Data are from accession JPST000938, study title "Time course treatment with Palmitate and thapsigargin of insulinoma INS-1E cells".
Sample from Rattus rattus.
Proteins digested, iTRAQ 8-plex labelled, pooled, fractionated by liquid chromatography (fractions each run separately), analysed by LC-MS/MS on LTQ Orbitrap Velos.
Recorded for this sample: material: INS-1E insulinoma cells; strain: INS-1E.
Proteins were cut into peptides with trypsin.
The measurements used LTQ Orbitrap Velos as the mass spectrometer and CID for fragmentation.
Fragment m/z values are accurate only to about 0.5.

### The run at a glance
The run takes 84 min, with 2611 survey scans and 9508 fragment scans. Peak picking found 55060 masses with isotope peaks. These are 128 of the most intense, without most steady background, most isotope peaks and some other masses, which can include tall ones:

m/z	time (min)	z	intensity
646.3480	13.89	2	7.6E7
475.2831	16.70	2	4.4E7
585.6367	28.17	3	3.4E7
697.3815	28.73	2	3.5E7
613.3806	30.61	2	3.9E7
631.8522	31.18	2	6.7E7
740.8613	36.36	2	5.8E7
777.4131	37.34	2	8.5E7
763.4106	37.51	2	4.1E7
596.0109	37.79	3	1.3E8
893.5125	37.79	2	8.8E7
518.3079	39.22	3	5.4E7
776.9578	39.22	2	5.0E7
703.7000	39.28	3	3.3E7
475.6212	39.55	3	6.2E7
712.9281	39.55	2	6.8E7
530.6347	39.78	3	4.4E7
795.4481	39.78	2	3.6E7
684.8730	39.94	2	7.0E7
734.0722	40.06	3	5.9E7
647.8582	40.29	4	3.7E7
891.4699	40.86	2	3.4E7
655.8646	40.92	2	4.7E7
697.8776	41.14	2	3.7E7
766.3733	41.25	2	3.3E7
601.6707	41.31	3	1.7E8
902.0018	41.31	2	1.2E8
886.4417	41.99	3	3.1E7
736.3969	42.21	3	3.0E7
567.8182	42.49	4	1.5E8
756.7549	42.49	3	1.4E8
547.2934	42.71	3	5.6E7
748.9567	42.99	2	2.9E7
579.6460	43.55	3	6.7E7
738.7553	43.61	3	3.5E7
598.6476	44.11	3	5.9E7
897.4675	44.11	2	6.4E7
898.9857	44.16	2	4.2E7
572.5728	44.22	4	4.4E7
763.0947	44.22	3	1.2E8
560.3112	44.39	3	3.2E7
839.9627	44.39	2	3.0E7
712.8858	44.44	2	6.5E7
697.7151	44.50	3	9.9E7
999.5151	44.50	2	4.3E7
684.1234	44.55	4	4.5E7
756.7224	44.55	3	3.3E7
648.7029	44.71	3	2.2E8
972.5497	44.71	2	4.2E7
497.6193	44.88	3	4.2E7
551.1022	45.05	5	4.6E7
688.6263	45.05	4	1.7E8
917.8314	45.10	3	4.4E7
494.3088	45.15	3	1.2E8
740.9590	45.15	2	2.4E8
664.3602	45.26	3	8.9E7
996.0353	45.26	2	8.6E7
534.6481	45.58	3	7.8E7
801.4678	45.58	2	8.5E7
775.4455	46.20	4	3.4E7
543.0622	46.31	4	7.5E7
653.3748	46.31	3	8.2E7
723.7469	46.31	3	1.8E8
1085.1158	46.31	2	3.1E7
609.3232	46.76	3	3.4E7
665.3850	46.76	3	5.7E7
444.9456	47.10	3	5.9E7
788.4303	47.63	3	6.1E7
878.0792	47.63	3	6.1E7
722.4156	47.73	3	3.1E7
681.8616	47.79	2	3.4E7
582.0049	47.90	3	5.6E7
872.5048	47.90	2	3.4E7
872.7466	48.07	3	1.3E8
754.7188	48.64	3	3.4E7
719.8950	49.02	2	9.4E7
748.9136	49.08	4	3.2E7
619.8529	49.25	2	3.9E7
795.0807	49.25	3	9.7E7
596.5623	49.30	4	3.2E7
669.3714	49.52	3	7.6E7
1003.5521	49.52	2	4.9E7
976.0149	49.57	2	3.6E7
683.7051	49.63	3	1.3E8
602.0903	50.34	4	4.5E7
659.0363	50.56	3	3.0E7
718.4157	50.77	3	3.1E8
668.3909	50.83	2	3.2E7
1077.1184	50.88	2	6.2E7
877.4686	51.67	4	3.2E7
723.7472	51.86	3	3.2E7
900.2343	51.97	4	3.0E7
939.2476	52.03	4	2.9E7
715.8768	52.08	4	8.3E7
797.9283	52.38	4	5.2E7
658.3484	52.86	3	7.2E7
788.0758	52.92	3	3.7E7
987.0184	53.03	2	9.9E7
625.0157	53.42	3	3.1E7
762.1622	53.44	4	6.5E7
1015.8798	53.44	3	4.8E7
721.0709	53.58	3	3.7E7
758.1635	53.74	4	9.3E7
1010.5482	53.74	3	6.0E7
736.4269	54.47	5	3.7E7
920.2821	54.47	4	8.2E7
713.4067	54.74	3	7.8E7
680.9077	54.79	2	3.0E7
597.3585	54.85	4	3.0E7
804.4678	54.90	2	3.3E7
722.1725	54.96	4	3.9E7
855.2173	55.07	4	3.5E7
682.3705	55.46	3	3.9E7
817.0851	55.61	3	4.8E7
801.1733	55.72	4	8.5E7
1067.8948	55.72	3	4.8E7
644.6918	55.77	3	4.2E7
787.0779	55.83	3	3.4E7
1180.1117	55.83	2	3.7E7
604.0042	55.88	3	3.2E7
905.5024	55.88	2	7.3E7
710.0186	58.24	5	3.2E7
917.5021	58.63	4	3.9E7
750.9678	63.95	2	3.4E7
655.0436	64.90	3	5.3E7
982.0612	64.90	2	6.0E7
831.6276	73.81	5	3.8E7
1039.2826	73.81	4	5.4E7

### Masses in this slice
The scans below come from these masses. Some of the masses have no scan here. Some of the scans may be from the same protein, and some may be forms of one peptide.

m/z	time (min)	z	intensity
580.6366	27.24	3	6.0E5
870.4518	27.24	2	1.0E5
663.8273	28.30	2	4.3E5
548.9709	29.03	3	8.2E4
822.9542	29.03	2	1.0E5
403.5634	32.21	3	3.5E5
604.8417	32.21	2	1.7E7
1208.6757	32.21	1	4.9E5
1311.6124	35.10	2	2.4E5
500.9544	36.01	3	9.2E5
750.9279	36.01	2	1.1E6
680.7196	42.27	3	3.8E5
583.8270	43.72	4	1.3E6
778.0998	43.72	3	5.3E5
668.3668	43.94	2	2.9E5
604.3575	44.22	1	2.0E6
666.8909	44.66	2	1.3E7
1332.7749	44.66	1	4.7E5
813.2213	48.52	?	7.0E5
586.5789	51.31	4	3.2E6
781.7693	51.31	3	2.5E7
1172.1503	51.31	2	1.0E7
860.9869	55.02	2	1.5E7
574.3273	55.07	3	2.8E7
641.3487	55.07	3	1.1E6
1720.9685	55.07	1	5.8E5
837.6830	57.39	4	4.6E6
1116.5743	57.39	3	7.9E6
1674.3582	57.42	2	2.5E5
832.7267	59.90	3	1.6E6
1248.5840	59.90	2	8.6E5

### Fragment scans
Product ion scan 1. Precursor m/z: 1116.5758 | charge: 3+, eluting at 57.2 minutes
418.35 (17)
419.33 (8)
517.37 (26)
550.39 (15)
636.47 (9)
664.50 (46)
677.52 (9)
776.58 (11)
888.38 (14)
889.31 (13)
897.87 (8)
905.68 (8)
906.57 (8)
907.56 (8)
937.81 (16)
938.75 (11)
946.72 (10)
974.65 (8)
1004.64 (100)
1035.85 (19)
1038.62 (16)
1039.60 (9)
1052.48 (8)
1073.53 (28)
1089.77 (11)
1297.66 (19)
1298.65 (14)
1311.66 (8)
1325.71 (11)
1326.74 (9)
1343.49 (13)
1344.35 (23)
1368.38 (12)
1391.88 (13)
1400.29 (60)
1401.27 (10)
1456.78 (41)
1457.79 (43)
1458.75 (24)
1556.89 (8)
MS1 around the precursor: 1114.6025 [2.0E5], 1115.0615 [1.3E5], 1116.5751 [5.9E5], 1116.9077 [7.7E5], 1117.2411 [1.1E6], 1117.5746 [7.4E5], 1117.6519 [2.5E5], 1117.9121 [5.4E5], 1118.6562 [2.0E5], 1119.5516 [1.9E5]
Assignment: (itraq8)-TTGIVM(ox)DSGDGVTHTVPIYEGYALPHAIL
Assignment confidence: very likely
Next best: none
Annotated peaks:
m/z 550.39: y5
m/z 1456.78: y13
m/z 897.87: y16++
m/z 677.52: b4
m/z 776.58: b5
m/z 1038.62: b7
m/z 1297.66: b10
m/z 946.72: b16++
m/z 1343.49: b23++
m/z 1039.60: b7 isotope
m/z 1298.65: b10 isotope
m/z 1457.79: y13 isotope

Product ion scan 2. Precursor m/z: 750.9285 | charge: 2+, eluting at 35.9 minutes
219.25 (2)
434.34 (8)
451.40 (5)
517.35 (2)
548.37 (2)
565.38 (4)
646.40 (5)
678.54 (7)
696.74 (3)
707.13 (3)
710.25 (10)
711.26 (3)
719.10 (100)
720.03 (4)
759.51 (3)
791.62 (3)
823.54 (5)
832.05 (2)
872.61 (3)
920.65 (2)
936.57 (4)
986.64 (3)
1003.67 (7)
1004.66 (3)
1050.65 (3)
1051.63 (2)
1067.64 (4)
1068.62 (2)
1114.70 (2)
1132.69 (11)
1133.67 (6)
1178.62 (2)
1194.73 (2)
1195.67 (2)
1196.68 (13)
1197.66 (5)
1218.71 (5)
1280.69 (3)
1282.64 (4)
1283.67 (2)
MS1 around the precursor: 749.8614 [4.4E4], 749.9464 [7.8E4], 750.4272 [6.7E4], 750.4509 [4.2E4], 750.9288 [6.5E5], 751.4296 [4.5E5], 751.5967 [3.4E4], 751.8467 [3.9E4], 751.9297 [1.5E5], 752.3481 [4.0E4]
Assignment: (itraq8)-EM(ox)EILNK(itraq8)
Assignment confidence: near certain
Next best: none
Annotated peaks:
m/z 451.40: y1
m/z 565.38: y2
m/z 678.54: y3
m/z 791.62: y4
m/z 920.65: y5
m/z 1067.64: y6
m/z 710.25: b3
m/z 823.54: b4
m/z 936.57: b5
m/z 548.37: y2-NH3
m/z 711.26: b3 isotope
m/z 1068.62: y6 isotope

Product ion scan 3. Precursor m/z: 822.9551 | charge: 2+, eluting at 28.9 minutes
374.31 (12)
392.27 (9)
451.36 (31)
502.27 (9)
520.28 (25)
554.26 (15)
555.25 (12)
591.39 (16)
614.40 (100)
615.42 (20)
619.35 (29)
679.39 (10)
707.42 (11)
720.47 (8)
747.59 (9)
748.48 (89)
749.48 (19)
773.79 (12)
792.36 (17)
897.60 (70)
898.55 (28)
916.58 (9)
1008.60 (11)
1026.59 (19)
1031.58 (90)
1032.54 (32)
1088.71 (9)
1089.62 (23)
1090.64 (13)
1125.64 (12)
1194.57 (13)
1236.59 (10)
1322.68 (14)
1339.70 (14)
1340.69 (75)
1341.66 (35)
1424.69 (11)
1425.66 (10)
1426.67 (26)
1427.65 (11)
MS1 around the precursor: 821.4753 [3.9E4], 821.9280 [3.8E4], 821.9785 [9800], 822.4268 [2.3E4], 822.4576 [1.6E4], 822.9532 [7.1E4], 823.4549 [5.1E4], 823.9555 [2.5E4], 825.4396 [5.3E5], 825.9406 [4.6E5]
Assignment: (itraq8)-SQVEPADYK(itraq8)
Assignment confidence: near certain
Next best: none
Annotated peaks:
m/z 451.36: y1
m/z 614.40: y2
m/z 897.60: y5
m/z 1026.59: y6
m/z 1125.64: y7
m/z 392.27: b1
m/z 520.28: b2
m/z 619.35: b3
m/z 748.48: b4
m/z 916.58: b6
m/z 1031.58: b7
m/z 1194.57: b8
m/z 1008.60: y6-H2O
m/z 1236.59: y8-NH3
m/z 502.27: b2-H2O
m/z 591.39: a3
m/z 720.47: a4
m/z 615.42: y2 isotope
m/z 749.48: b4 isotope
m/z 1032.54: b7 isotope

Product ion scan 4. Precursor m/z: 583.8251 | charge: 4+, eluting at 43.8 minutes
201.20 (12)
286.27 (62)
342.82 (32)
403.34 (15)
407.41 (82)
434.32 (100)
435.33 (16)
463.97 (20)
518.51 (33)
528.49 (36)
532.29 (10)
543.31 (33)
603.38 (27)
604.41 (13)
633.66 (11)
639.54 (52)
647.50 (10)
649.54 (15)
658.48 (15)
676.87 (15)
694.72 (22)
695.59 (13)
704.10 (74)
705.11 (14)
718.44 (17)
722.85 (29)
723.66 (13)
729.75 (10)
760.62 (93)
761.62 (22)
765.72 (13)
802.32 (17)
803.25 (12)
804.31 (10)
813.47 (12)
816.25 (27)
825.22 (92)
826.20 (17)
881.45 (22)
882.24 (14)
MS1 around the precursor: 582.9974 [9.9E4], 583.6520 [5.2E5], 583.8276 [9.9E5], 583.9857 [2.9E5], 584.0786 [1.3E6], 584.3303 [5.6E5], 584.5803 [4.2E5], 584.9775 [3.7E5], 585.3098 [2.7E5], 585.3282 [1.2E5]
Assignment: (itraq8)-EHLEIELEK(itraq8)AEVER
Assignment confidence: very likely
Next best: none
Annotated peaks:
m/z 403.34: y3
m/z 532.29: y4
m/z 603.38: y5
m/z 518.51: y6++
m/z 639.54: y8++
m/z 704.10: y9++
m/z 760.62: y10++
m/z 825.22: y11++
m/z 881.45: y12++
m/z 434.32: b1
m/z 286.27: b2++
m/z 342.82: b3++
m/z 813.47: b4
m/z 407.41: b4++
m/z 528.49: b6++
m/z 649.54: b8++
m/z 543.31: a2
m/z 463.97: b5++ or y9-H2O+++
m/z 435.33: b1 isotope
m/z 604.41: y5 isotope

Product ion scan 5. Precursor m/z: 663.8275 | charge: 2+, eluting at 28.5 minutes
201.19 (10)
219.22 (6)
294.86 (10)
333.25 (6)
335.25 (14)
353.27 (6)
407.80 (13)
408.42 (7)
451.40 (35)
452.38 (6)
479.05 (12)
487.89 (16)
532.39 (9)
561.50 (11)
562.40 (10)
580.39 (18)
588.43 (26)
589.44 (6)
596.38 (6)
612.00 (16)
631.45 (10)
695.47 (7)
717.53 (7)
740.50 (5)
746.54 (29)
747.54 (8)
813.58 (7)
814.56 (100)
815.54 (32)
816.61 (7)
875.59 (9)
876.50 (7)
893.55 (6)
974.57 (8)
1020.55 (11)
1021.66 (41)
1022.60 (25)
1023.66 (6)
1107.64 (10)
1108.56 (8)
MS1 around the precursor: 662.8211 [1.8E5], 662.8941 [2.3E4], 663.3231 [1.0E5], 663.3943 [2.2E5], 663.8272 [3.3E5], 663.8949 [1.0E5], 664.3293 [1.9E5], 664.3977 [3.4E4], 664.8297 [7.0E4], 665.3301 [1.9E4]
Assignment: none found

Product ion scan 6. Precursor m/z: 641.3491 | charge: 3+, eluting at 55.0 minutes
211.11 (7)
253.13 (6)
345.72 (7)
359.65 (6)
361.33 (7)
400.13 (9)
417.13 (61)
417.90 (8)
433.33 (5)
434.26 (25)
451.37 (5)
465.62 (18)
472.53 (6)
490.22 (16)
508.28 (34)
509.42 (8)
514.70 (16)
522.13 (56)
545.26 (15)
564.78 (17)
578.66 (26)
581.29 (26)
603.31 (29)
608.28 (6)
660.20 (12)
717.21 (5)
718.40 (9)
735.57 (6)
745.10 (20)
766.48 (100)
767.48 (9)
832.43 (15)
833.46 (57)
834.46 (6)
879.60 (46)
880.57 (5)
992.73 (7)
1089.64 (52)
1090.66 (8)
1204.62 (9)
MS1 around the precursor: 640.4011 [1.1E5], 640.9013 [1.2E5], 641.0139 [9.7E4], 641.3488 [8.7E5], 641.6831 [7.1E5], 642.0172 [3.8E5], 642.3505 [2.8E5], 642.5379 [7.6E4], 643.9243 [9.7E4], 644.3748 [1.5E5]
Assignment: (itraq8)-EFHDPLIYIESVR
Assignment confidence: near certain
Next best: none
Annotated peaks:
m/z 361.33: y3
m/z 490.22: y4
m/z 603.31: y5
m/z 766.48: y6
m/z 879.60: y7
m/z 992.73: y8
m/z 1089.64: y9
m/z 545.26: y9++
m/z 1204.62: y10
m/z 745.10: y12++
m/z 434.26: b1
m/z 581.29: b2
m/z 718.40: b3
m/z 359.65: b3++
m/z 833.46: b4
m/z 417.13: b4++
m/z 465.62: b5++
m/z 522.13: b6++
m/z 578.66: b7++
m/z 660.20: b8++
m/z 717.21: b9++
m/z 767.48: y6 isotope
m/z 834.46: b4 isotope
m/z 880.57: y7 isotope
m/z 1090.66: y9 isotope

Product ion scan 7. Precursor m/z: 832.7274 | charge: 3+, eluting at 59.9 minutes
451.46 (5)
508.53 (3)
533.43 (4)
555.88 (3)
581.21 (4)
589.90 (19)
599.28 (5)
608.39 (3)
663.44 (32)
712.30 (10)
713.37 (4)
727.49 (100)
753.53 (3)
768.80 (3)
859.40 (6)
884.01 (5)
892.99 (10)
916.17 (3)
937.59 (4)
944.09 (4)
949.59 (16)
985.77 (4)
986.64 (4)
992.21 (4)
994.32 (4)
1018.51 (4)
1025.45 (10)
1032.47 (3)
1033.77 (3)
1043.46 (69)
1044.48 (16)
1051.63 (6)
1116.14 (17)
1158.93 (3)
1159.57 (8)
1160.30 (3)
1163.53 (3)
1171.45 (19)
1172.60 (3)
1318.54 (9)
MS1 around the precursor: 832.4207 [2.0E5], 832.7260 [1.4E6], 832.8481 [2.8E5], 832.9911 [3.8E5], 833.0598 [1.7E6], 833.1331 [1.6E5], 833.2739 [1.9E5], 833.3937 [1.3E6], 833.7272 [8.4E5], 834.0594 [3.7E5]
Assignment: (itraq8)-FRC(cam)PEALFQPSFLGM(ox)ESC(cam)
Assignment confidence: near certain
Next best: none
Annotated peaks:
m/z 599.28: y5
m/z 712.30: y6
m/z 859.40: y7
m/z 1043.46: y9
m/z 1171.45: y10
m/z 1318.54: y11
m/z 608.39: b2
m/z 533.43: b6++
m/z 589.90: b7++
m/z 663.44: b8++
m/z 727.49: b9++
m/z 892.99: b12++
m/z 949.59: b13++
m/z 1051.63: b15++
m/z 1116.14: b16++
m/z 1159.57: b17++
m/z 581.21: y5-H2O
m/z 1025.45: y9-H2O
m/z 884.01: b12-H2O++
m/z 713.37: y6 isotope
m/z 1044.48: y9 isotope
m/z 1172.60: y10 isotope

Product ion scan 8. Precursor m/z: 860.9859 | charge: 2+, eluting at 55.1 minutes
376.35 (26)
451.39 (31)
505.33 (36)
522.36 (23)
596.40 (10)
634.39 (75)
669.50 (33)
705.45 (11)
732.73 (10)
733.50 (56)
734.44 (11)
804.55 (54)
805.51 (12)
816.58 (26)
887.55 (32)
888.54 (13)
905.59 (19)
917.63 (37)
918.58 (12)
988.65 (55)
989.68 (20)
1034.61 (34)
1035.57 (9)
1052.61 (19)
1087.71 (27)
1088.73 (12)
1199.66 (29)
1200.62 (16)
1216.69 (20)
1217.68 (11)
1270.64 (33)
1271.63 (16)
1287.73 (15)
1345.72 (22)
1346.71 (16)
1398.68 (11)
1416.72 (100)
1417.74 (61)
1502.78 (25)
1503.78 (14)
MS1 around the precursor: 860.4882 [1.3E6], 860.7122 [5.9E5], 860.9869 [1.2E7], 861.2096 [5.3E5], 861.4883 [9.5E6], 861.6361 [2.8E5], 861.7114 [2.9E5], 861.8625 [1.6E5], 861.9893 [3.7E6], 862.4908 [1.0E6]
Assignment: (itraq8)-AEEVATFFAK(itraq8)
Assignment confidence: near certain
Next best: none
Annotated peaks:
m/z 451.39: y1
m/z 522.36: y2
m/z 669.50: y3
m/z 816.58: y4
m/z 917.63: y5
m/z 988.65: y6
m/z 1087.71: y7
m/z 1216.69: y8
m/z 1345.72: y9
m/z 376.35: b1
m/z 505.33: b2
m/z 634.39: b3
m/z 733.50: b4
m/z 804.55: b5
m/z 905.59: b6
m/z 1052.61: b7
m/z 1199.66: b8
m/z 1270.64: b9
m/z 887.55: b6-H2O
m/z 1034.61: b7-H2O
m/z 705.45: a4
m/z 734.44: b4 isotope
m/z 805.51: b5 isotope
m/z 888.54: b6-H2O isotope
m/z 918.58: y5 isotope
m/z 989.68: y6 isotope
m/z 1035.57: b7-H2O isotope
m/z 1088.73: y7 isotope
m/z 1200.62: b8 isotope
m/z 1217.68: y8 isotope
m/z 1271.63: b9 isotope
m/z 1346.71: y9 isotope

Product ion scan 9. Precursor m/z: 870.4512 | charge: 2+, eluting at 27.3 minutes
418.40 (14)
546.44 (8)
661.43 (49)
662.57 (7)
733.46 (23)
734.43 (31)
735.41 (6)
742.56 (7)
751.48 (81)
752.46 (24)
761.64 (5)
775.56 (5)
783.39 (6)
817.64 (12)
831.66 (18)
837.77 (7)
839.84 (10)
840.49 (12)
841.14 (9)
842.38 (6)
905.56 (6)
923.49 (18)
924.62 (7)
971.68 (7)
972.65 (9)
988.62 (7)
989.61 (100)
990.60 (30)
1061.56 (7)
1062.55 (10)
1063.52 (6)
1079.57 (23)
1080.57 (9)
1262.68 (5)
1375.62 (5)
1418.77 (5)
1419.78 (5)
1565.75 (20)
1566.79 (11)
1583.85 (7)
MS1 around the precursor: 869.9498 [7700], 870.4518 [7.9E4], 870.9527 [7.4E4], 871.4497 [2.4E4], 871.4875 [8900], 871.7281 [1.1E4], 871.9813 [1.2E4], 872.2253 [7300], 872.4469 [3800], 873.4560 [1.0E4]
Assignment: (itraq8)-IQDRGDQAFTER
Assignment confidence: near certain
Next best: none
Annotated peaks:
m/z 751.48: y6
m/z 923.49: y8
m/z 1079.57: y9
m/z 418.40: b1
m/z 546.44: b2
m/z 661.43: b3
m/z 817.64: b4
m/z 989.61: b6
m/z 1565.75: b11
m/z 783.39: b11++
m/z 733.46: y6-H2O
m/z 734.43: y6-NH3
m/z 905.56: y8-H2O
m/z 1061.56: y9-H2O
m/z 1062.55: y9-NH3
m/z 971.68: b6-H2O
m/z 972.65: b6-NH3
m/z 1418.77: b10-H2O
m/z 662.57: b3 isotope
m/z 735.41: y6-NH3 isotope
m/z 752.46: y6 isotope
m/z 924.62: y8 isotope
m/z 990.60: b6 isotope
m/z 1063.52: y9-NH3 isotope
m/z 1080.57: y9 isotope
m/z 1566.79: b11 isotope

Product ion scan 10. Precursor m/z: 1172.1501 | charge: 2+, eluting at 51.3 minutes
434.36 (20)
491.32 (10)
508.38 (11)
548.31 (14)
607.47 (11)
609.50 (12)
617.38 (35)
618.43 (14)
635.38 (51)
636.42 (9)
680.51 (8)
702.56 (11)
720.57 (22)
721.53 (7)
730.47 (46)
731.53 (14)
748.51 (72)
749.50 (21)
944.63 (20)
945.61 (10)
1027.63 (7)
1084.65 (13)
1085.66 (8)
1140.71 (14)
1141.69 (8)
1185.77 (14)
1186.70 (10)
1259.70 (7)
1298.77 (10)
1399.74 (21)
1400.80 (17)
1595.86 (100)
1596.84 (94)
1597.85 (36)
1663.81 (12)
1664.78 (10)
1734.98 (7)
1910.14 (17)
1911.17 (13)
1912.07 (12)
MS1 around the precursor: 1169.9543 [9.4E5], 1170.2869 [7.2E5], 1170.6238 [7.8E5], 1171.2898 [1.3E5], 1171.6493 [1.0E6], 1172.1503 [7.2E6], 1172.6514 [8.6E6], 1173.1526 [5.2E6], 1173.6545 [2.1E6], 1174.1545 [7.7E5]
Assignment: (itraq8)-EGGSIPVTLTFQEATGK(itraq8)
Assignment confidence: near certain
Next best: none
Annotated peaks:
m/z 508.38: y2
m/z 609.50: y3
m/z 680.51: y4
m/z 1084.65: y7
m/z 1185.77: y8
m/z 1298.77: y9
m/z 1399.74: y10
m/z 1595.86: y12
m/z 1910.14: y16
m/z 434.36: b1
m/z 491.32: b2
m/z 548.31: b3
m/z 635.38: b4
m/z 748.51: b5
m/z 944.63: b7
m/z 1259.70: b10
m/z 1663.81: b13
m/z 1734.98: b14
m/z 617.38: b4-H2O
m/z 730.47: b5-H2O
m/z 1027.63: b8-H2O
m/z 1140.71: b9-H2O
m/z 607.47: a4
m/z 720.57: a5
m/z 618.43: b4-H2O isotope
m/z 636.42: b4 isotope
m/z 731.53: b5-H2O isotope
m/z 749.50: b5 isotope
m/z 945.61: b7 isotope
m/z 1085.66: y7 isotope
m/z 1186.70: y8 isotope
m/z 1400.80: y10 isotope
m/z 1596.84: y12 isotope
m/z 1664.78: b13 isotope
m/z 1911.17: y16 isotope

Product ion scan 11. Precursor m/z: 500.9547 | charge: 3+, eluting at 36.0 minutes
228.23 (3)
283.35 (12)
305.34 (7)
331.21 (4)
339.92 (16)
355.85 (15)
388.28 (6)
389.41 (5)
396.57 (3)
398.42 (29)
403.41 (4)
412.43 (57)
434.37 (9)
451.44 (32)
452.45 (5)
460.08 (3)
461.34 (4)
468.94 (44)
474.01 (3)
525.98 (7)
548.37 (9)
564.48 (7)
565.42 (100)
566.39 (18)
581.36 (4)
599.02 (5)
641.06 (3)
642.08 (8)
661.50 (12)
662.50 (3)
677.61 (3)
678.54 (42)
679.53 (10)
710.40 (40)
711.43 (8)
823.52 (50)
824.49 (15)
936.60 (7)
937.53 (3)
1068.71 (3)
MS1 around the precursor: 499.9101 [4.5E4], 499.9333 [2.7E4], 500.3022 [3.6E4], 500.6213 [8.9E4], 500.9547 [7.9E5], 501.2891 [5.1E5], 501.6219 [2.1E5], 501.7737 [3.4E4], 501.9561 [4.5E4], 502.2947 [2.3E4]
Same neutral mass as scan 2, at another charge and at about the same time. The peaks in common include scan 2's b3, b4, b5, y1, y2 and y3.
Assignment: (itraq8)-EM(ox)EILNK(itraq8)
Assignment confidence: near certain
Next best: none
Annotated peaks:
m/z 451.44: y1
m/z 565.42: y2
m/z 283.35: y2++
m/z 678.54: y3
m/z 339.92: y3++
m/z 396.57: y4++
m/z 434.37: b1
m/z 581.36: b2
m/z 710.40: b3
m/z 355.85: b3++
m/z 823.52: b4
m/z 412.43: b4++
m/z 936.60: b5
m/z 468.94: b5++
m/z 548.37: y2-NH3
m/z 661.50: y3-NH3
m/z 403.41: b4-H2O++
m/z 452.45: y1 isotope
m/z 566.39: y2 isotope
m/z 662.50: y3-NH3 isotope
m/z 679.53: y3 isotope
m/z 711.43: b3 isotope
m/z 824.49: b4 isotope
m/z 937.53: b5 isotope

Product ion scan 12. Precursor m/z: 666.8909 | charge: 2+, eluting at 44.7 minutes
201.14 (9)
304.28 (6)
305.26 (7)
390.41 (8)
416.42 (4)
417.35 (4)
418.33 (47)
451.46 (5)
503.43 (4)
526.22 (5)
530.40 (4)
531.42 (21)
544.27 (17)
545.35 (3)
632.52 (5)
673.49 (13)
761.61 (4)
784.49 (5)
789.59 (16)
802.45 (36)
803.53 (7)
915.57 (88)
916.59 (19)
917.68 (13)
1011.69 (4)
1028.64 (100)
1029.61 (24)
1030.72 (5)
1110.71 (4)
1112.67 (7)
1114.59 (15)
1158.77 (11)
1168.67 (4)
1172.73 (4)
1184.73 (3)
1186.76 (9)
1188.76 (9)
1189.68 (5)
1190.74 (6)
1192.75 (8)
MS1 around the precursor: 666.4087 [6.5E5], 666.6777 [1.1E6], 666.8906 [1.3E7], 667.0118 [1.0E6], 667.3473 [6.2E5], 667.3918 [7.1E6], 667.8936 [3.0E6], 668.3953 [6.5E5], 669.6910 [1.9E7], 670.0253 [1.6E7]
Assignment: (itraq8)-LLEEQLQR
Assignment confidence: near certain
Next best: none
Annotated peaks:
m/z 416.42: y3
m/z 544.27: y4
m/z 673.49: y5
m/z 802.45: y6
m/z 915.57: y7
m/z 418.33: b1
m/z 531.42: b2
m/z 789.59: b4
m/z 1030.72: b6
m/z 1158.77: b7
m/z 784.49: y6-H2O
m/z 390.41: a1
m/z 503.43: a2
m/z 632.52: a3
m/z 761.61: a4
m/z 545.35: y4 isotope
m/z 803.53: y6 isotope
m/z 916.59: y7 isotope

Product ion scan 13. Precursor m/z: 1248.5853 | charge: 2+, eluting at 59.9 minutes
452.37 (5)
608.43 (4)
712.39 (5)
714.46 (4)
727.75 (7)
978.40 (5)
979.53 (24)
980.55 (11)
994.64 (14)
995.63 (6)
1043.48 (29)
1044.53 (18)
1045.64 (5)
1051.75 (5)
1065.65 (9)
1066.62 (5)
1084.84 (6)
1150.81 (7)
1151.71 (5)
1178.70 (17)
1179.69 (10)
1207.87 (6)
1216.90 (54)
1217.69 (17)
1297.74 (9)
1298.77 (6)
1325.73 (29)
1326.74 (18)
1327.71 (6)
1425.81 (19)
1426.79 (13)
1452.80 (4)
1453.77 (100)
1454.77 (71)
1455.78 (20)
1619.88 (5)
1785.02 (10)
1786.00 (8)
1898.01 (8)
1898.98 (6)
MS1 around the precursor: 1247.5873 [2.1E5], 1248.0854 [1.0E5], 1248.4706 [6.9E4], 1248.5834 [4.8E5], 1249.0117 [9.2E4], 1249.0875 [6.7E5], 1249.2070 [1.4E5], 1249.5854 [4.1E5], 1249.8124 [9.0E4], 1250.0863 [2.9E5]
Same neutral mass as scan 7, at another charge and at about the same time. Recurring here: scan 7's b2, b15++, y6 and y9.
Assignment: (itraq8)-FRC(cam)PEALFQPSFLGM(ox)ESC(cam)
Assignment confidence: near certain
Next best: none
Annotated peaks:
m/z 712.39: y6
m/z 1043.48: y9
m/z 452.37: b1
m/z 608.43: b2
m/z 994.64: b5
m/z 1065.65: b6
m/z 1178.70: b7
m/z 1325.73: b8
m/z 1453.77: b9
m/z 1785.02: b12
m/z 1898.01: b13
m/z 1051.75: b15++
m/z 1619.88: b11-H2O
m/z 1297.74: a8
m/z 1425.81: a9
m/z 995.63: b5 isotope
m/z 1044.53: y9 isotope
m/z 1066.62: b6 isotope
m/z 1179.69: b7 isotope
m/z 1326.74: b8 isotope
m/z 1454.77: b9 isotope
m/z 1786.00: b12 isotope
m/z 1898.98: b13 isotope

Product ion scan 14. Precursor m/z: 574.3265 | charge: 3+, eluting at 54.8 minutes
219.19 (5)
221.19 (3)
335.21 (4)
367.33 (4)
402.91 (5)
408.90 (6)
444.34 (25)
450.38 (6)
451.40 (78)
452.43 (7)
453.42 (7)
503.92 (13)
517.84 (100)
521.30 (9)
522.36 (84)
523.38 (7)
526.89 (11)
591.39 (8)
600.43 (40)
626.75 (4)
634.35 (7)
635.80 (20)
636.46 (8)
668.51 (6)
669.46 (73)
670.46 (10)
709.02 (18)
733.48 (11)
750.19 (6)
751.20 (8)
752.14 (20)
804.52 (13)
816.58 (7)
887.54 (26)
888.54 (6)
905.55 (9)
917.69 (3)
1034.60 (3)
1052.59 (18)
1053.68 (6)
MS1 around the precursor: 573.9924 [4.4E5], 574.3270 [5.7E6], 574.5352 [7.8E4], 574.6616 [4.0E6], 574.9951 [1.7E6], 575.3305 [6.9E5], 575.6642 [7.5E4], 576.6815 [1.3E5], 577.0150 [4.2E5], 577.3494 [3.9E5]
Same neutral mass as scan 8, in a different charge state and at about the same time. Recurring here: scan 8's b5, b6, b7, y1, y2, y3, y4 and y5.
Assignment: (itraq8)-AEEVATFFAK(itraq8)
Assignment confidence: near certain
Next best: none
Annotated peaks:
m/z 451.40: y1
m/z 522.36: y2
m/z 669.46: y3
m/z 335.21: y3++
m/z 816.58: y4
m/z 408.90: y4++
m/z 917.69: y5
m/z 634.35: b3
m/z 733.48: b4
m/z 804.52: b5
m/z 402.91: b5++
m/z 905.55: b6
m/z 453.42: b6++
m/z 1052.59: b7
m/z 526.89: b7++
m/z 600.43: b8++
m/z 635.80: b9++
m/z 450.38: y5-H2O++
m/z 887.54: b6-H2O
m/z 444.34: b6-H2O++
m/z 1034.60: b7-H2O
m/z 517.84: b7-H2O++
m/z 591.39: b8-H2O++
m/z 452.43: y1 isotope
m/z 523.38: y2 isotope
m/z 670.46: y3 isotope
m/z 888.54: b6-H2O isotope
m/z 1053.68: b7 isotope

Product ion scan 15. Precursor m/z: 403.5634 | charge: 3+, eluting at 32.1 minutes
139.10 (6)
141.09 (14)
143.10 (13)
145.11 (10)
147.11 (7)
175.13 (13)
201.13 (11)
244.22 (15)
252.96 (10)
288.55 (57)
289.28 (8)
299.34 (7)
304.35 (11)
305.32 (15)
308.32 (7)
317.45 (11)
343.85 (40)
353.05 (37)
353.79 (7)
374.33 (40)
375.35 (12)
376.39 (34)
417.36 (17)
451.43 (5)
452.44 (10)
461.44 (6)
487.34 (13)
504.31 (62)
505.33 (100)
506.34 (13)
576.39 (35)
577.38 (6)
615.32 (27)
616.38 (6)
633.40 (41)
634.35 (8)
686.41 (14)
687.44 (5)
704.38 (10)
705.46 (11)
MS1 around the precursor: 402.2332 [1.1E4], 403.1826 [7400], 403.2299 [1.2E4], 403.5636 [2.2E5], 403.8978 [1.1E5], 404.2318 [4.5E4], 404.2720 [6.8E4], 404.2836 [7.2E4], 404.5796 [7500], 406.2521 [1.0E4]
Assignment: (itraq8)-SLAESELR
Assignment confidence: near certain
Next best: none
Annotated peaks:
m/z 175.13: y1
m/z 417.36: y3
m/z 504.31: y4
m/z 252.96: y4++
m/z 633.40: y5
m/z 317.45: y5++
m/z 704.38: y6
m/z 505.33: b2
m/z 576.39: b3
m/z 705.46: b4
m/z 461.44: b6++
m/z 615.32: y5-H2O
m/z 308.32: y5-H2O++
m/z 686.41: y6-H2O
m/z 452.44: b6-H2O++
m/z 353.05: y6++ or b4++
m/z 487.34: b2-H2O or y4-NH3
m/z 506.34: b2 isotope
m/z 577.38: b3 isotope
m/z 616.38: y5-H2O isotope
m/z 634.35: y5 isotope

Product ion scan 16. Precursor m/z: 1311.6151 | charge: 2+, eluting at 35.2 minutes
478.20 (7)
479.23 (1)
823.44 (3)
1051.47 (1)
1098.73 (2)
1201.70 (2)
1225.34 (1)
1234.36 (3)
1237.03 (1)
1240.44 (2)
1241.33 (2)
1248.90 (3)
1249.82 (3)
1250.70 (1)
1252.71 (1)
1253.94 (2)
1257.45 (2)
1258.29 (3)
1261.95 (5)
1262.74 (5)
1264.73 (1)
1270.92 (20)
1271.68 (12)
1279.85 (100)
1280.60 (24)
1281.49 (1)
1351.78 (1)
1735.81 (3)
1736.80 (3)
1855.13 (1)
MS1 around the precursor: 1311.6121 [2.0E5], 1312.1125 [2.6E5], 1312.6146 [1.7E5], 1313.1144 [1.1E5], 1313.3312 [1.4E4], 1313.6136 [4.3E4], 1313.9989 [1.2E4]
Assignment: (itraq8)-TGSQGQC(cam)TQVRVEFM(ox)DDTSR
Assignment confidence: toss-up
Next best: none
Annotated peaks:
m/z 478.20: y4
m/z 1252.71: b9
m/z 1351.78: b10
m/z 1735.81: b13
m/z 479.23: y4 isotope
m/z 1736.80: b13 isotope

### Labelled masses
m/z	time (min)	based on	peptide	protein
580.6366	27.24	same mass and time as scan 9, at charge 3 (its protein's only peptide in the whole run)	(itraq8)-IQDRGDQAFTER	Mapkapk2 (rests on one peptide)
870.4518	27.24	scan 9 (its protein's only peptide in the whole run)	(itraq8)-IQDRGDQAFTER	Mapkapk2 (rests on one peptide)
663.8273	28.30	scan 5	not assigned	-
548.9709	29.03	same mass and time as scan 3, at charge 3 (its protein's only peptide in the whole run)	(itraq8)-SQVEPADYK(itraq8)	Pitpnb (rests on one peptide)
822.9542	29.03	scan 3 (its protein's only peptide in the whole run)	(itraq8)-SQVEPADYK(itraq8)	Pitpnb (rests on one peptide)
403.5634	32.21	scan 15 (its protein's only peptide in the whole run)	(itraq8)-SLAESELR	Ampd2 (rests on one peptide)
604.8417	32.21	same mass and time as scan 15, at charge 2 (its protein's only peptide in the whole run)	(itraq8)-SLAESELR	Ampd2 (rests on one peptide)
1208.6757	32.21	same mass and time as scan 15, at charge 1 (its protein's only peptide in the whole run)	(itraq8)-SLAESELR	Ampd2 (rests on one peptide)
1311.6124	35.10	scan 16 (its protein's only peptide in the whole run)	(itraq8)-TGSQGQC(cam)TQVRVEFM(ox)DDTSR (uncertain)	Rps28, if the peptide is right (rests on one peptide)
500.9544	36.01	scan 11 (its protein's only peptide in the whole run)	(itraq8)-EM(ox)EILNK(itraq8)	Rapgef1 (rests on one peptide)
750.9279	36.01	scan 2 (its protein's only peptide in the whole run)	(itraq8)-EM(ox)EILNK(itraq8)	Rapgef1 (rests on one peptide)
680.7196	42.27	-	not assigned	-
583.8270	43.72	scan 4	(itraq8)-EHLEIELEK(itraq8)AEVER	Ktn1
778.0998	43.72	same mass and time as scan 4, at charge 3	(itraq8)-EHLEIELEK(itraq8)AEVER	Ktn1
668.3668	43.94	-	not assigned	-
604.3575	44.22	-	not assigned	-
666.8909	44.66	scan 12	(itraq8)-LLEEQLQR	Ktn1
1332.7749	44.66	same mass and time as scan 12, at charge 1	(itraq8)-LLEEQLQR	Ktn1
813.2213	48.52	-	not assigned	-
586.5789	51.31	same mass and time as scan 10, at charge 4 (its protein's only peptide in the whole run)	(itraq8)-EGGSIPVTLTFQEATGK(itraq8)	Cndp2 (rests on one peptide)
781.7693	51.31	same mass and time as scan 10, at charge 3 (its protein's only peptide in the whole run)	(itraq8)-EGGSIPVTLTFQEATGK(itraq8)	Cndp2 (rests on one peptide)
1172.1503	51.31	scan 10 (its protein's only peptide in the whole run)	(itraq8)-EGGSIPVTLTFQEATGK(itraq8)	Cndp2 (rests on one peptide)
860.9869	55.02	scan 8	(itraq8)-AEEVATFFAK(itraq8)	Top1
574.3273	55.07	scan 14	(itraq8)-AEEVATFFAK(itraq8)	Top1
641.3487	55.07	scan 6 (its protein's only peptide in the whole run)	(itraq8)-EFHDPLIYIESVR	Jarid2 (rests on one peptide)
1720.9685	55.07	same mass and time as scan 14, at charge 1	(itraq8)-AEEVATFFAK(itraq8)	Top1
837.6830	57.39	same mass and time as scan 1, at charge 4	(itraq8)-TTGIVM(ox)DSGDGVTHTVPIYEGYALPHAIL	Actg1 (or a close relative)
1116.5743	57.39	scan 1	(itraq8)-TTGIVM(ox)DSGDGVTHTVPIYEGYALPHAIL	Actg1 (or a close relative)
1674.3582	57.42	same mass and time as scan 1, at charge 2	(itraq8)-TTGIVM(ox)DSGDGVTHTVPIYEGYALPHAIL	Actg1 (or a close relative)
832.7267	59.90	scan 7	(itraq8)-FRC(cam)PEALFQPSFLGM(ox)ESC(cam)	Actg1 (or a close relative)
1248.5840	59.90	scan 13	(itraq8)-FRC(cam)PEALFQPSFLGM(ox)ESC(cam)	Actg1 (or a close relative)

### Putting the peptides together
- Scans 1, 7 and 13: 2 peptides of Actin, cytoplasmic 2 (Actg1, P63259, Rattus norvegicus). These scans cover residues 148-176 and 255-272 of its 375 residues. Each could also come from a close relative.
- Scans 4 and 12: 2 peptides of Kinectin 1 (Ktn1, A0A8I6A4W2, Rattus norvegicus). These scans cover residues 686-693 and 1181-1194 of its 1325 residues.